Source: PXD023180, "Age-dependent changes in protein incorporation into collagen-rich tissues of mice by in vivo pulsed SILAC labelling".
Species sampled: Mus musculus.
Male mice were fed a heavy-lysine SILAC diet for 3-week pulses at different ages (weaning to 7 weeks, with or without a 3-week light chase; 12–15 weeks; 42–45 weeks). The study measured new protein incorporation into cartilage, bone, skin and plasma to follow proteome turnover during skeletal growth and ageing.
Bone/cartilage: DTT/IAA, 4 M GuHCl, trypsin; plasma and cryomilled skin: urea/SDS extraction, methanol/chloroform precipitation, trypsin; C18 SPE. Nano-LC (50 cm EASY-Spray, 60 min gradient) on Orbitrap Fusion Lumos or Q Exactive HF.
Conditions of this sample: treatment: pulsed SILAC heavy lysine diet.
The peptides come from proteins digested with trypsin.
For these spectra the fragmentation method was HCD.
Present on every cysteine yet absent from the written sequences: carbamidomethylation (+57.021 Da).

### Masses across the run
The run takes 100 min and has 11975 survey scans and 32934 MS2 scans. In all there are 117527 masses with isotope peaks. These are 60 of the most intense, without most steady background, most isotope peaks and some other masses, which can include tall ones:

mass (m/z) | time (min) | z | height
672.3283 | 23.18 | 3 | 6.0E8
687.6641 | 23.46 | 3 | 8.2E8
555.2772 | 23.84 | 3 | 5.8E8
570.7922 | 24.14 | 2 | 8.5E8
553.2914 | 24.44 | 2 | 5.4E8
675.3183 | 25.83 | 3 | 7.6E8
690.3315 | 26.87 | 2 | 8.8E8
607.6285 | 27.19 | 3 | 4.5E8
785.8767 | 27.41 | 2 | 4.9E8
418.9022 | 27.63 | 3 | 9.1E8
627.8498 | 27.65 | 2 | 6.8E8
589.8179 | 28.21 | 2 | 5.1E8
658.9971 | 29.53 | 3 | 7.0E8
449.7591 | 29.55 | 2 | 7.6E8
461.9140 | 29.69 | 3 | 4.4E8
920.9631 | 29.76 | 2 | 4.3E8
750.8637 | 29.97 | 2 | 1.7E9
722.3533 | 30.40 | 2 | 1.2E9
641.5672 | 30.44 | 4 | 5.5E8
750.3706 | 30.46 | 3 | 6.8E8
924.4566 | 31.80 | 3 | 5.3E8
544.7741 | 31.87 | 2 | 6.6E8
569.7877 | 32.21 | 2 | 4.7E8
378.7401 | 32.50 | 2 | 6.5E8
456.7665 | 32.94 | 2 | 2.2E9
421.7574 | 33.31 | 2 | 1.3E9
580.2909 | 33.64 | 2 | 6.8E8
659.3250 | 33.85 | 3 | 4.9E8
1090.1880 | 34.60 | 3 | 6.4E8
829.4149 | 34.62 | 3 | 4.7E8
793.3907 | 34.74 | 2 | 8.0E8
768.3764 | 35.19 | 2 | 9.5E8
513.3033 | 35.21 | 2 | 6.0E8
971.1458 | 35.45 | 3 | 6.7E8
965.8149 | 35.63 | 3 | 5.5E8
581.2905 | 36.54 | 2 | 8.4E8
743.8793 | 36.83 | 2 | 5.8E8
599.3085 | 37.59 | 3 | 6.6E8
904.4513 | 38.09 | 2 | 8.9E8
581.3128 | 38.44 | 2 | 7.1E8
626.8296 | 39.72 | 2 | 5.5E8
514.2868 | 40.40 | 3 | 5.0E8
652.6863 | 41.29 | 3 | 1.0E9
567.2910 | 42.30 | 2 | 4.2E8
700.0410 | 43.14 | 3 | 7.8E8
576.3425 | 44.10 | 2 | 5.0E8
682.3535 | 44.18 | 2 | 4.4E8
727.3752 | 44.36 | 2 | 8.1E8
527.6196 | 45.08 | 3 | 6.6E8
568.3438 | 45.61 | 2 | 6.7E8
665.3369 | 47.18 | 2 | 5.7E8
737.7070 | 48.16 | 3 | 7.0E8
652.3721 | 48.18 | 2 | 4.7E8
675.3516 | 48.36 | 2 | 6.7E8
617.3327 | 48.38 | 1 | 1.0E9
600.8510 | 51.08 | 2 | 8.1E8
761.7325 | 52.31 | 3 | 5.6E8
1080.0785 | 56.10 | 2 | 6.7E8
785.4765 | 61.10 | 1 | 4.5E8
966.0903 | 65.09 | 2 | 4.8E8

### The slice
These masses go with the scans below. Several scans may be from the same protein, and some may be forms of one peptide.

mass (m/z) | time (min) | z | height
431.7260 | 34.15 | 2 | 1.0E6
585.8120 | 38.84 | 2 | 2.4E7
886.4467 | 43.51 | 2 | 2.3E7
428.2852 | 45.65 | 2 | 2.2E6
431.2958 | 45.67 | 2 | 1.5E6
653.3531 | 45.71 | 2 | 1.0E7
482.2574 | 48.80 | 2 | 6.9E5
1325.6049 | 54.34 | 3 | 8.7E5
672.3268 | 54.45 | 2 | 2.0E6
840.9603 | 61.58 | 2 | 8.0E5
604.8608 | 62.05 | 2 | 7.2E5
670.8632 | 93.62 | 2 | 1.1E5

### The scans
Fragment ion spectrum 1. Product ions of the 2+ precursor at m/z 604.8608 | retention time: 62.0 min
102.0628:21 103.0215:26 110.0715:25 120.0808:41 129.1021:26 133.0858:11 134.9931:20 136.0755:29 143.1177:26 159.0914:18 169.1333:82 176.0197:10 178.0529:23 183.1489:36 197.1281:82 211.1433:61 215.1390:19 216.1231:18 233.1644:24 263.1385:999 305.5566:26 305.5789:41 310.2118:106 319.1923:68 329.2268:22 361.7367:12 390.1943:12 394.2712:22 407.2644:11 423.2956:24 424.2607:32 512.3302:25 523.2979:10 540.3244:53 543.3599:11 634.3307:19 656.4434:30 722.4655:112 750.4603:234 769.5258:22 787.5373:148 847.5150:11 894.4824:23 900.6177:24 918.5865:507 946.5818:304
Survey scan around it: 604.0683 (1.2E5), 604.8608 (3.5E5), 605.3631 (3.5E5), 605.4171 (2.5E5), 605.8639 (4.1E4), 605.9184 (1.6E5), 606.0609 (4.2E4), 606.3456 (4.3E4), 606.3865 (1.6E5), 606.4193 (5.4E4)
Interpretation: NRVGLPLPVPF
Conf.: high
Source protein: Epidermal growth factor receptor kinase substrate 8-like protein 2 (Eps8l2, Q99K30)
Fragment ions:
* 120.0808 = immonium F
* 169.1333 = internal-PV-CO
* 183.1489 = internal-LP-CO
* 197.1281 = internal-PV
* 211.1433 = internal-LP
* 263.1385 = y2
* 310.2118 = internal-LPV
* 319.1923 = b6^2
* 407.2644 = internal-PLPV
* 424.2607 = b8^2
* 512.3302 = a5
* 523.2979 = b5-NH3
* 540.3244 = b5
* 722.4655 = a7
* 750.4603 = b7
* 847.5150 = b8
* 918.5865 = a9
* 946.5818 = b9

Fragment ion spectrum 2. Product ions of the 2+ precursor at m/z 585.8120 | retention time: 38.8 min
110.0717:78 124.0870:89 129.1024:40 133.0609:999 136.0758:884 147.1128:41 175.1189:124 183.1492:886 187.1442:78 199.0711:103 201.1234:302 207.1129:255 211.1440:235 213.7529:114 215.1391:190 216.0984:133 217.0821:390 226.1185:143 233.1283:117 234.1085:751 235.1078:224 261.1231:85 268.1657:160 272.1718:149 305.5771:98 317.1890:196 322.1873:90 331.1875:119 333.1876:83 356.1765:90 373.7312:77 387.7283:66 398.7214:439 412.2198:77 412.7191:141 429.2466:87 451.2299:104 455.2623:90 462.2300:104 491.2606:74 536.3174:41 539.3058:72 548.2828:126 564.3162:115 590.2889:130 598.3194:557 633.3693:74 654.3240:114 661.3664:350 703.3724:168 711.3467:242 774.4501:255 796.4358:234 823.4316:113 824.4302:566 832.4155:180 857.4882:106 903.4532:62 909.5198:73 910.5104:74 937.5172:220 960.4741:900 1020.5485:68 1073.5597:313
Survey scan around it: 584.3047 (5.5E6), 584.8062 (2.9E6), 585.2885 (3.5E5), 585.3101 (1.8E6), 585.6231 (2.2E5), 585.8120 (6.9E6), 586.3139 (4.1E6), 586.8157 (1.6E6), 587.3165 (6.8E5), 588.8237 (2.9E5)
Interpretation: PLGAELQESAR
Conf.: high
Source protein: Apolipoprotein A-I (Apoa1, Q00623)
Fragment ions:
* 175.1189 = y1
* 183.1492 = a2
* 211.1440 = b2
* 268.1657 = b3
* 333.1876 = y3
* 462.2300 = y4
* 590.2889 = y5
* 703.3724 = y6
* 832.4155 = y7
* 903.4532 = y8
* 960.4741 = y9
* 1073.5597 = y10

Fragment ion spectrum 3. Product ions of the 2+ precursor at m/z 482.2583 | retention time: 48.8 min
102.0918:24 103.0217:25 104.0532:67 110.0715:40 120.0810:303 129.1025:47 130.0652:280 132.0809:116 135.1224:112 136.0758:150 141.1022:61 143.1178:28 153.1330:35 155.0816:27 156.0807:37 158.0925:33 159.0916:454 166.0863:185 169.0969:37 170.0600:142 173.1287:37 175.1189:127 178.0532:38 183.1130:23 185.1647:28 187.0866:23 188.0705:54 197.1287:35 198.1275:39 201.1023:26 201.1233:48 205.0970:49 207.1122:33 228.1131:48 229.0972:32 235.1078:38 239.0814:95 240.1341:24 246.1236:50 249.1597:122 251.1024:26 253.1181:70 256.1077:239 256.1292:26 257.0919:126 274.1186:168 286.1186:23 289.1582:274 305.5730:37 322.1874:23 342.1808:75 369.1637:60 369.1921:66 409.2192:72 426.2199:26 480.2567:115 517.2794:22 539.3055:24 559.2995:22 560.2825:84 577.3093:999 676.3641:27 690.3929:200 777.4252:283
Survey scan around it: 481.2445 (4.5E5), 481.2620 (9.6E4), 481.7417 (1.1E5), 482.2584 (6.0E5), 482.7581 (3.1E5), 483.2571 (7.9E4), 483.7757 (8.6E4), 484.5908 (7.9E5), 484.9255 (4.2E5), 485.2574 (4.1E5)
Interpretation: WIDR[Label:13C(6)]SM[Oxidation]K[Label:13C(6)]
Conf.: low
Source protein: Coagulation factor X (F10, O88947), if the peptide is right
Fragment ions:
* 104.0532 = immonium M
* 135.1224 = y1-H2O
* 153.1330 = y1
* 159.0916 = immonium W
* 289.1582 = b4^2
* 369.1921 = y3-H2O
* 559.2995 = b4-H2O
* 560.2825 = b4-NH3
* 577.3093 = b4
* 777.4252 = y6

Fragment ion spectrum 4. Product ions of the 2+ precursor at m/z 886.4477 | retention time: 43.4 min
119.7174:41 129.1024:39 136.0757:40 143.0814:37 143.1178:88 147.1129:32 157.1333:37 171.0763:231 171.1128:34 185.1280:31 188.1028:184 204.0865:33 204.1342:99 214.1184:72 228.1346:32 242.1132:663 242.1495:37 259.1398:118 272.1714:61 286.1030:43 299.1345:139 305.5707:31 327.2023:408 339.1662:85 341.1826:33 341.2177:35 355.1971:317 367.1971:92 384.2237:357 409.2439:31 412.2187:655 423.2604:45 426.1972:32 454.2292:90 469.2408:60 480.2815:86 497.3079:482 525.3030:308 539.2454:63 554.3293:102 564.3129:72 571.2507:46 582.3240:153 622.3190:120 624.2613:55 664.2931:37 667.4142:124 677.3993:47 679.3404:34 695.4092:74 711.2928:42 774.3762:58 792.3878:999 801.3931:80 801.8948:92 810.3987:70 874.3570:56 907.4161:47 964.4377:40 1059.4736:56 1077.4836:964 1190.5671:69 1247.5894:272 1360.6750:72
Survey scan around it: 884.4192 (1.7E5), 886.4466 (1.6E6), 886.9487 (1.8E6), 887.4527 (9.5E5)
Interpretation: GLP[Oxidation]GAIGLP[Oxidation]GDP[Oxidation]GPASYGK
Conf.: medium
Source protein: Collagen alpha-1(IX) chain (Col9a1, Q05722), if the peptide is right
Fragment ions:
* 129.1024 = y1-H2O
* 136.0757 = immonium Y
* 143.0814 = internal-P[Oxidation]G-CO
* 143.1178 = a2
* 147.1129 = y1
* 157.1333 = internal-AI-CO
* 171.0763 = internal-P[Oxidation]G
* 171.1128 = b2
* 185.1280 = internal-AI
* 204.1342 = y2
* 242.1132 = internal-P[Oxidation]GA
* 242.1495 = internal-GAI
* 286.1030 = internal-P[Oxidation]GD
* 339.1662 = internal-P[Oxidation]GPA
* 341.1826 = b4
* 355.1971 = internal-LP[Oxidation]GA
* 367.1971 = y3
* 384.2237 = a5
* 412.2187 = b5
* 426.1972 = internal-P[Oxidation]GPAS
* 454.2292 = y4
* 497.3079 = a6
* 525.3030 = b6
* 539.2454 = y11^2
* 554.3293 = a7
* 564.3129 = b7-H2O
* 582.3240 = b7
* 622.3190 = y6
* 667.4142 = a8
* 677.3993 = b8-H2O
* 679.3404 = y7
* 695.4092 = b8
* 774.3762 = y8-H2O
* 792.3878 = y8
* 801.3931 = y17^2
* 801.8948 = y17^2 isotope
* 907.4161 = y9
* 964.4377 = y10
* 1059.4736 = y11-H2O
* 1077.4836 = y11
* 1190.5671 = y12
* 1247.5894 = y13
* 1360.6750 = y14

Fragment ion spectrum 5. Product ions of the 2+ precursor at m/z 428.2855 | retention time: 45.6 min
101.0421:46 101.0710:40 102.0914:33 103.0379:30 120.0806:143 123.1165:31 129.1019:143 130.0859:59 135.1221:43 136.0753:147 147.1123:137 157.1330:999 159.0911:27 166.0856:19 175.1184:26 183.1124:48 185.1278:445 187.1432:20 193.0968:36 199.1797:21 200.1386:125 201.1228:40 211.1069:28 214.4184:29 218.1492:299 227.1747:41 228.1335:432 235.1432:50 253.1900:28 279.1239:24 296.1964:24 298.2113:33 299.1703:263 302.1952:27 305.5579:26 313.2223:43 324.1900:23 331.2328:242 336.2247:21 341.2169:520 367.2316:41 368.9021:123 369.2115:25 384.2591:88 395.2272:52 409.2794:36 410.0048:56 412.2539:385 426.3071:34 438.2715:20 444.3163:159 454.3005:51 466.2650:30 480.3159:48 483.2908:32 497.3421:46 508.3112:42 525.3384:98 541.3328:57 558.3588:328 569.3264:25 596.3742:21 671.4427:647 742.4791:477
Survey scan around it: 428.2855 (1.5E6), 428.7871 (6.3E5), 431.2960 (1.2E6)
Interpretation: LAINLLAK
Conf.: high
Source protein: Epidermal growth factor receptor kinase substrate 8-like protein 2 (Eps8l2, Q99K30)
Fragment ions:
* 129.1019 = y1-H2O
* 130.0859 = y1-NH3
* 147.1123 = y1
* 157.1330 = a2
* 185.1278 = b2
* 199.1797 = internal-LL-CO
* 200.1386 = y2-H2O
* 201.1228 = y2-NH3
* 218.1492 = y2
* 227.1747 = internal-LL
* 228.1335 = internal-IN
* 298.2113 = b3
* 299.1703 = internal-AIN
* 313.2223 = y3-H2O
* 331.2328 = y3
* 336.2247 = y6^2
* 341.2169 = internal-INL
* 384.2591 = a4
* 395.2272 = b4-NH3
* 412.2539 = b4
* 426.3071 = y4-H2O
* 444.3163 = y4
* 454.3005 = internal-INLL
* 497.3421 = a5
* 508.3112 = b5-NH3
* 525.3384 = b5
* 541.3328 = y5-NH3
* 558.3588 = y5
* 671.4427 = y6
* 742.4791 = y7

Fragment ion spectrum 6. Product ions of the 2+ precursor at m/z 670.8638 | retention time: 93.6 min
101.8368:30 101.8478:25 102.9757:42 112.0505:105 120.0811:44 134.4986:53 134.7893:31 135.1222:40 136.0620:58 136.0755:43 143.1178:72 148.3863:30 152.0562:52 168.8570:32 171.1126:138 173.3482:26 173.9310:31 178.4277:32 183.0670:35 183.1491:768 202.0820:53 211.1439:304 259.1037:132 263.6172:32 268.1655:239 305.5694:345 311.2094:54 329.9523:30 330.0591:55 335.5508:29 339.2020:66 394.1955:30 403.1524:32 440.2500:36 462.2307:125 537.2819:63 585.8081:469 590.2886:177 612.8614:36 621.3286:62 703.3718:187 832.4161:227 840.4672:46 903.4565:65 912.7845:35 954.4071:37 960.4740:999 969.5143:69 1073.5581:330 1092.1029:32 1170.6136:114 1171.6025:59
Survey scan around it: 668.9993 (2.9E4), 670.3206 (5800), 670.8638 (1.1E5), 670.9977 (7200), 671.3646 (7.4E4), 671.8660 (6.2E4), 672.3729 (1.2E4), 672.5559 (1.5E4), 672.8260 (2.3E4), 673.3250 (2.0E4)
Compared with scan 2, the neutral mass is about 170.10 Da heavier. The peaks in common include that scan's y4, y5, y6, y7, y8, y9 and y10.
Interpretation: VAPLGAELQESAR
Conf.: high
Source protein: Apolipoprotein A-I (Apoa1, Q00623)
Fragment ions:
* 143.1178 = a2
* 171.1126 = b2
* 183.1491 = internal-PL-CO
* 211.1439 = internal-PL
* 268.1655 = b3
* 339.2020 = internal-APLG
* 462.2307 = y4
* 537.2819 = y10^2
* 585.8081 = y11^2
* 590.2886 = y5
* 621.3286 = y12^2
* 703.3718 = y6
* 832.4161 = y7
* 903.4565 = y8
* 960.4740 = y9
* 1073.5581 = y10
* 1170.6136 = y11

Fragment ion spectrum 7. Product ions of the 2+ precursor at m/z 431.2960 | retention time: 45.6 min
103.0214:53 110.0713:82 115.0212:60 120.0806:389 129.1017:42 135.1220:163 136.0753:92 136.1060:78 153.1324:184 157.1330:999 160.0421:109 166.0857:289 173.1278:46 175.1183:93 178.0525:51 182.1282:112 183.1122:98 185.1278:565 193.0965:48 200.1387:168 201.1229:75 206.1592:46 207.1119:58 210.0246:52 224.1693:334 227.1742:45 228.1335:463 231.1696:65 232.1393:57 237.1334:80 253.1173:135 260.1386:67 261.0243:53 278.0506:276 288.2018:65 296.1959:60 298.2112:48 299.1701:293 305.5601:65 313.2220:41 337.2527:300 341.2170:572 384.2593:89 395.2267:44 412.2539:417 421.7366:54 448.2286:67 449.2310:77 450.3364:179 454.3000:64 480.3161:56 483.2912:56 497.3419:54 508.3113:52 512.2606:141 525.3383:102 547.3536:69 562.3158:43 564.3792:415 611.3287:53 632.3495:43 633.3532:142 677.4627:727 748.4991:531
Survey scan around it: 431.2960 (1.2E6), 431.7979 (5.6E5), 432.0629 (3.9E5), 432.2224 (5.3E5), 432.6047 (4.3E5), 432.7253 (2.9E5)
Compared with scan 5, the neutral mass is about 6.02 Da heavier. Shared peaks include scan 5's b2, b3, b4 and b5. Moved by the same mass: that scan's y1 to 153.1324, y2 to 224.1693, y3 to 337.2527, y4 to 450.3364, y5 to 564.3792.
Interpretation: LAINLLAK[Label:13C(6)]
Conf.: high
Source protein: Epidermal growth factor receptor kinase substrate 8-like protein 2 (Eps8l2, Q99K30)
Fragment ions:
* 135.1220 = y1-H2O
* 136.1060 = y1-NH3
* 153.1324 = y1
* 157.1330 = a2
* 185.1278 = b2
* 200.1387 = internal-IN-CO
* 206.1592 = y2-H2O
* 224.1693 = y2
* 227.1742 = internal-LL
* 228.1335 = internal-IN
* 298.2112 = b3
* 299.1701 = internal-AIN
* 337.2527 = y3
* 341.2170 = internal-INL
* 384.2593 = a4
* 395.2267 = b4-NH3
* 412.2539 = b4
* 450.3364 = y4
* 454.3000 = internal-INLL
* 497.3419 = a5
* 508.3113 = b5-NH3
* 525.3383 = b5
* 547.3536 = y5-NH3
* 564.3792 = y5
* 677.4627 = y6
* 748.4991 = y7

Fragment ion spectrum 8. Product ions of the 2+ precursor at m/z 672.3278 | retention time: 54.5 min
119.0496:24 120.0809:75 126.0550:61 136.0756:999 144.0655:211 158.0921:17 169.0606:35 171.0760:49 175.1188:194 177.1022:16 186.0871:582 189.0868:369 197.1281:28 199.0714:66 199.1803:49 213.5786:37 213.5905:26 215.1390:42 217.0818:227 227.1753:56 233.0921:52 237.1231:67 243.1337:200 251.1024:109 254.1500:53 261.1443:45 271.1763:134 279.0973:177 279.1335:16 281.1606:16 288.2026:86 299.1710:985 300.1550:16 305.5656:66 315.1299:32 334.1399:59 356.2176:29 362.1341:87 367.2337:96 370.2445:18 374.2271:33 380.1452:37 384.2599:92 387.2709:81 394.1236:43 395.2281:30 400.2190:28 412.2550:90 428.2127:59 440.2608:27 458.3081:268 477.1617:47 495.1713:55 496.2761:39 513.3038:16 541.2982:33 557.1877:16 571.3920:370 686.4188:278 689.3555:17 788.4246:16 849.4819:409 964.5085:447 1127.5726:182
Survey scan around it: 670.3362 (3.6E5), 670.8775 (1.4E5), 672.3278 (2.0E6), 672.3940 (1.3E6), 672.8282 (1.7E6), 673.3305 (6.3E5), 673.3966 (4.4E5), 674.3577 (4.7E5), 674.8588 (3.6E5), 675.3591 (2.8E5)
Interpretation: DTYDYDIAVLR
Conf.: high
Source protein: Coagulation factor X (F10, O88947)
Fragment ions:
* 136.0756 = immonium Y
* 158.0921 = y1-NH3
* 175.1188 = y1
* 189.0868 = a2
* 199.0714 = b2-H2O
* 217.0818 = b2
* 251.1024 = internal-YD-CO
* 271.1763 = y2-NH3
* 279.0973 = internal-YD
* 288.2026 = y2
* 300.1550 = internal-DIA
* 362.1341 = b3-H2O
* 370.2445 = y3-NH3
* 380.1452 = b3
* 387.2709 = y3
* 394.1236 = internal-DYD
* 458.3081 = y4
* 477.1617 = b4-H2O
* 495.1713 = b4
* 557.1877 = internal-YDYD
* 571.3920 = y5
* 686.4188 = y6
* 849.4819 = y7
* 964.5085 = y8
* 1127.5726 = y9

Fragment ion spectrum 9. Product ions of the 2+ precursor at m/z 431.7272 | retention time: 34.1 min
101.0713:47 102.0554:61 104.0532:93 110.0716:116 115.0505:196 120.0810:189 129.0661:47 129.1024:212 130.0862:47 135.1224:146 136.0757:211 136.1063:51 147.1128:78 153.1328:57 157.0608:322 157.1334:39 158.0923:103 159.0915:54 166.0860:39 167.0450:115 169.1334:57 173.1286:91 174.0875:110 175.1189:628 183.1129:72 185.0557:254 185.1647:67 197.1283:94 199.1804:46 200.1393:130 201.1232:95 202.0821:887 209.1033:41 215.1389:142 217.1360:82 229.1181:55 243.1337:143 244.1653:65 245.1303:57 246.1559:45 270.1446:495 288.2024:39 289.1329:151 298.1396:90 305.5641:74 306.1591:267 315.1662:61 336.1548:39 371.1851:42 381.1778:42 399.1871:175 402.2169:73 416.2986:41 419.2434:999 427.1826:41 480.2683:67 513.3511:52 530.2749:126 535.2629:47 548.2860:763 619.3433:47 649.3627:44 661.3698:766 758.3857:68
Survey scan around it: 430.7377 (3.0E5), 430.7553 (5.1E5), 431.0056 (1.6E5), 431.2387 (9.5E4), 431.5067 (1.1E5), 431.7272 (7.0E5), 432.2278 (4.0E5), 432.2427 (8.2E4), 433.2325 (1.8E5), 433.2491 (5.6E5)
Interpretation: SNLELMR
Conf.: high
Source protein: Protein Wnt-11 (Wnt11, P48615)
Fragment ions:
* 102.0554 = immonium E
* 104.0532 = immonium M
* 158.0923 = y1-NH3
* 174.0875 = a2
* 175.1189 = y1
* 185.0557 = b2-NH3
* 202.0821 = b2
* 215.1389 = internal-LE-CO
* 217.1360 = internal-LM-CO
* 243.1337 = internal-LE
* 245.1303 = internal-LM
* 289.1329 = y2-NH3
* 298.1396 = b3-NH3
* 306.1591 = y2
* 315.1662 = b3
* 402.2169 = y3-NH3
* 419.2434 = y3
* 427.1826 = b4-NH3
* 530.2749 = y4-H2O
* 548.2860 = y4
* 661.3698 = y5
* 758.3857 = y6-NH3

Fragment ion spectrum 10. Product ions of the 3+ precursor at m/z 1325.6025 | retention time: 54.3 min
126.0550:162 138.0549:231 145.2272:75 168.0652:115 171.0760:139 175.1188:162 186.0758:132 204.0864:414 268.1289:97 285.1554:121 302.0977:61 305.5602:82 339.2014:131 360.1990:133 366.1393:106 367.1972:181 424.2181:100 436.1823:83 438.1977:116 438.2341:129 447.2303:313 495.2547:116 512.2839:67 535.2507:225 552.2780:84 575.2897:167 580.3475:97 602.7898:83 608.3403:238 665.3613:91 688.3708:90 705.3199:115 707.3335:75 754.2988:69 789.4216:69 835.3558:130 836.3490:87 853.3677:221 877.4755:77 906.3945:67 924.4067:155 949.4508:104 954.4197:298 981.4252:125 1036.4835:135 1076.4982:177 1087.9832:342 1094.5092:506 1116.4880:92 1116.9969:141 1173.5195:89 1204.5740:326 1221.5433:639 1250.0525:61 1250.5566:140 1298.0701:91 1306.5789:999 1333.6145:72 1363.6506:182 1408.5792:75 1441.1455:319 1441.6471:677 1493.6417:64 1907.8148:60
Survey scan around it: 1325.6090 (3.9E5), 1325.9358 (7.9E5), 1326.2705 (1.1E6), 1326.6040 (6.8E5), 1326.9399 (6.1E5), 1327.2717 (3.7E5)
Interpretation: DGEQGPP[Oxidation]GVAGIP[Oxidation]GVP[Oxidation]GPP[Oxidation]GPP[Oxidation]GPP[Oxidation]GFCEPASCTLQSGQR
Conf.: medium
Source protein: Collagen alpha-1(IX) chain (Col9a1, Q05722), if the peptide is right
Fragment ions:
* 171.0760 = internal-P[Oxidation]G
* 175.1188 = y1
* 268.1289 = internal-GPP[Oxidation]
* 285.1554 = internal-GVAG
* 302.0977 = b3
* 360.1990 = y3
* 367.1972 = internal-PP[Oxidation]GV
* 438.1977 = internal-P[Oxidation]GPP[Oxidation]G
* 438.2341 = internal-PP[Oxidation]GVA
* 447.2303 = y4
* 495.2547 = internal-PP[Oxidation]GVAG
* 535.2507 = internal-P[Oxidation]GPP[Oxidation]GP
* 575.2897 = y5
* 602.7898 = y11^2
* 688.3708 = y6
* 754.2988 = b8
* 789.4216 = y7
* 835.3558 = b9-H2O
* 836.3490 = b9-NH3
* 853.3677 = b9
* 906.3945 = b10-H2O
* 924.4067 = b10
* 949.4508 = y8
* 954.4197 = y17^2
* 981.4252 = b11
* 1036.4835 = y9
* 1076.4982 = b12-H2O
* 1087.9832 = y20^2
* 1094.5092 = b12
* 1116.4880 = y21^2
* 1116.9969 = y21^2 isotope
* 1204.5740 = y11
* 1221.5433 = y23^2
* 1250.0525 = y24^2
* 1250.5566 = y24^2 isotope
* 1298.0701 = y25-NH3^2
* 1306.5789 = y25^2
* 1333.6145 = y12
* 1363.6506 = b15
* 1441.1455 = y28^2
* 1441.6471 = y28^2 isotope
* 1493.6417 = y13

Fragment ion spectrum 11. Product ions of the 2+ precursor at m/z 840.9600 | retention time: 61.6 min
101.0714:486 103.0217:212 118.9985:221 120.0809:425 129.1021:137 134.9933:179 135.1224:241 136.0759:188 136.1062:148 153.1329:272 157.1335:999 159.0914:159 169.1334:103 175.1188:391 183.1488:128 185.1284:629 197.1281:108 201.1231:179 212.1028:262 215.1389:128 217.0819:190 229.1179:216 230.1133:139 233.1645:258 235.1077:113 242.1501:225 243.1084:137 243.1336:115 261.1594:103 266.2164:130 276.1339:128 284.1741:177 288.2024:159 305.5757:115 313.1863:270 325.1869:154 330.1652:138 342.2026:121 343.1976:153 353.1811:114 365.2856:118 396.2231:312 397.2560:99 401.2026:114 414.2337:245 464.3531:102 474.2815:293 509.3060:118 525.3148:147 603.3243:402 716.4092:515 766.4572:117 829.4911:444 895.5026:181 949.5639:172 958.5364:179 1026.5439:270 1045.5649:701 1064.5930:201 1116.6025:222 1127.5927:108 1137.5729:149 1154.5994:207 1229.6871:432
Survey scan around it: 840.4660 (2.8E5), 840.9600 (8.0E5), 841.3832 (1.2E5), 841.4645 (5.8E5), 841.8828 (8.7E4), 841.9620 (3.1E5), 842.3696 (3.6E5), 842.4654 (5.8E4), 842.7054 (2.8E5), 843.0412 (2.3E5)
Interpretation: AIQTLQMELQQIMK[Label:13C(6)]
Conf.: high
Source protein: Glutamine--fructose-6-phosphate aminotransferase [isomerizing] 2 (Gfpt2, Q9Z2Z9)
Fragment ions:
* 101.0714 = immonium Q
* 135.1224 = y1-H2O
* 136.1062 = y1-NH3
* 153.1329 = y1
* 157.1335 = a2
* 185.1284 = b2
* 284.1741 = y2
* 313.1863 = b3
* 325.1869 = internal-IQT-H2O
* 343.1976 = internal-IQT
* 396.2231 = b4-H2O
* 397.2560 = y3
* 414.2337 = b4
* 509.3060 = b5-H2O
* 525.3148 = y4
* 766.4572 = y6
* 895.5026 = y7
* 1026.5439 = y8
* 1137.5729 = y9-NH3
* 1154.5994 = y9

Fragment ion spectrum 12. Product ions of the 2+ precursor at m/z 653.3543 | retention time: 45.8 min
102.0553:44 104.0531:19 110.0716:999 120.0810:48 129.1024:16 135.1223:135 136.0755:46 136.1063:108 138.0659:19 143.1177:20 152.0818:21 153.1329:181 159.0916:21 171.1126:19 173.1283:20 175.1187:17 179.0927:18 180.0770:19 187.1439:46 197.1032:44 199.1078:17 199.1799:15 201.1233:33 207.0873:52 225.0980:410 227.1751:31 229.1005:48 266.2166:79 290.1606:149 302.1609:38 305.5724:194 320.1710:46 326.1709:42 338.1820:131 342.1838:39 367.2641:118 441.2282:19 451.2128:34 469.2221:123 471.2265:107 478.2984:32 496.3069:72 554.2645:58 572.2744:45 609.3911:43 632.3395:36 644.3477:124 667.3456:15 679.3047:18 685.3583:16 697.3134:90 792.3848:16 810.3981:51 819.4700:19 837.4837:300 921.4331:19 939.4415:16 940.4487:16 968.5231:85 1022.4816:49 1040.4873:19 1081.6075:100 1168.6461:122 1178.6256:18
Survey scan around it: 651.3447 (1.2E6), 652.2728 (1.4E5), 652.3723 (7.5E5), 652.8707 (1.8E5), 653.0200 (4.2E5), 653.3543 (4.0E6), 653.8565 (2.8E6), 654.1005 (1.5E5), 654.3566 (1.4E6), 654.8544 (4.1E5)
Interpretation: HSLMPMLETLK[Label:13C(6)]
Conf.: high
Source protein: Apolipoprotein A-I (Apoa1, Q00623)
Fragment ions:
* 102.0553 = immonium E
* 104.0531 = immonium M
* 110.0716 = immonium H
* 135.1223 = y1-H2O
* 136.1063 = y1-NH3
* 153.1329 = y1
* 173.1283 = internal-SL-CO
* 197.1032 = a2
* 201.1233 = internal-SL
* 207.0873 = b2-H2O
* 225.0980 = b2
* 229.1005 = internal-MP
* 266.2166 = y2
* 320.1710 = b3-H2O
* 338.1820 = b3
* 342.1838 = internal-LMP
* 367.2641 = y3
* 441.2282 = a4
* 451.2128 = b4-H2O
* 469.2221 = b4
* 471.2265 = internal-PMLE
* 478.2984 = y4-H2O
* 496.3069 = y4
* 572.2744 = internal-PMLET
* 609.3911 = y5
* 644.3477 = prec-H2O^2
* 679.3047 = b6-H2O
* 685.3583 = internal-PMLETL
* 697.3134 = b6
* 792.3848 = b7-H2O
* 810.3981 = b7
* 819.4700 = y7-H2O
* 837.4837 = y7
* 921.4331 = b8-H2O
* 939.4415 = b8
* 940.4487 = b8 isotope
* 968.5231 = y8
* 1022.4816 = b9-H2O
* 1040.4873 = b9
* 1081.6075 = y9
* 1168.6461 = y10

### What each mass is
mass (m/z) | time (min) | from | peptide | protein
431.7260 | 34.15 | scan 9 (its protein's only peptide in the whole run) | SNLELMR | Wnt11 (rests on one peptide)
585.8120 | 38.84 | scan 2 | PLGAELQESAR | Apoa1
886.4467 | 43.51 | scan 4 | GLP[Oxidation]GAIGLP[Oxidation]GDP[Oxidation]GPASYGK (uncertain) | Col9a1, if the peptide is right
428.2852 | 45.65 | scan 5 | LAINLLAK | Eps8l2
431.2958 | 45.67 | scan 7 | LAINLLAK[Label:13C(6)] | Eps8l2
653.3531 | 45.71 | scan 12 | HSLMPMLETLK[Label:13C(6)] | Apoa1
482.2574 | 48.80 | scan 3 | WIDR[Label:13C(6)]SM[Oxidation]K[Label:13C(6)] (uncertain) | F10, if the peptide is right
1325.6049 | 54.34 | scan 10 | DGEQGPP[Oxidation]GVAGIP[Oxidation]GVP[Oxidation]GPP[Oxidation]GPP[Oxidation]GPP[Oxidation]GFCEPASCTLQSGQR (uncertain) | Col9a1, if the peptide is right
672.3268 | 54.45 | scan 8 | DTYDYDIAVLR | F10
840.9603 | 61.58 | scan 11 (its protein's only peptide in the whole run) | AIQTLQMELQQIMK[Label:13C(6)] | Gfpt2 (rests on one peptide)
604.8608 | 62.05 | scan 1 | NRVGLPLPVPF | Eps8l2
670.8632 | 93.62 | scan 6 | VAPLGAELQESAR | Apoa1

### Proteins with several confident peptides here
- Scans 1, 5 and 7: 2 peptides of Epidermal growth factor receptor kinase substrate 8-like protein 2 (Eps8l2, Q99K30). These scans cover residues 222-232 and 326-333 of its 729 residues.
- Scans 2, 6 and 12: 3 peptides of Apolipoprotein A-I (Apoa1, Q00623). These scans cover residues 142-154 and 237-247 of its 264 residues.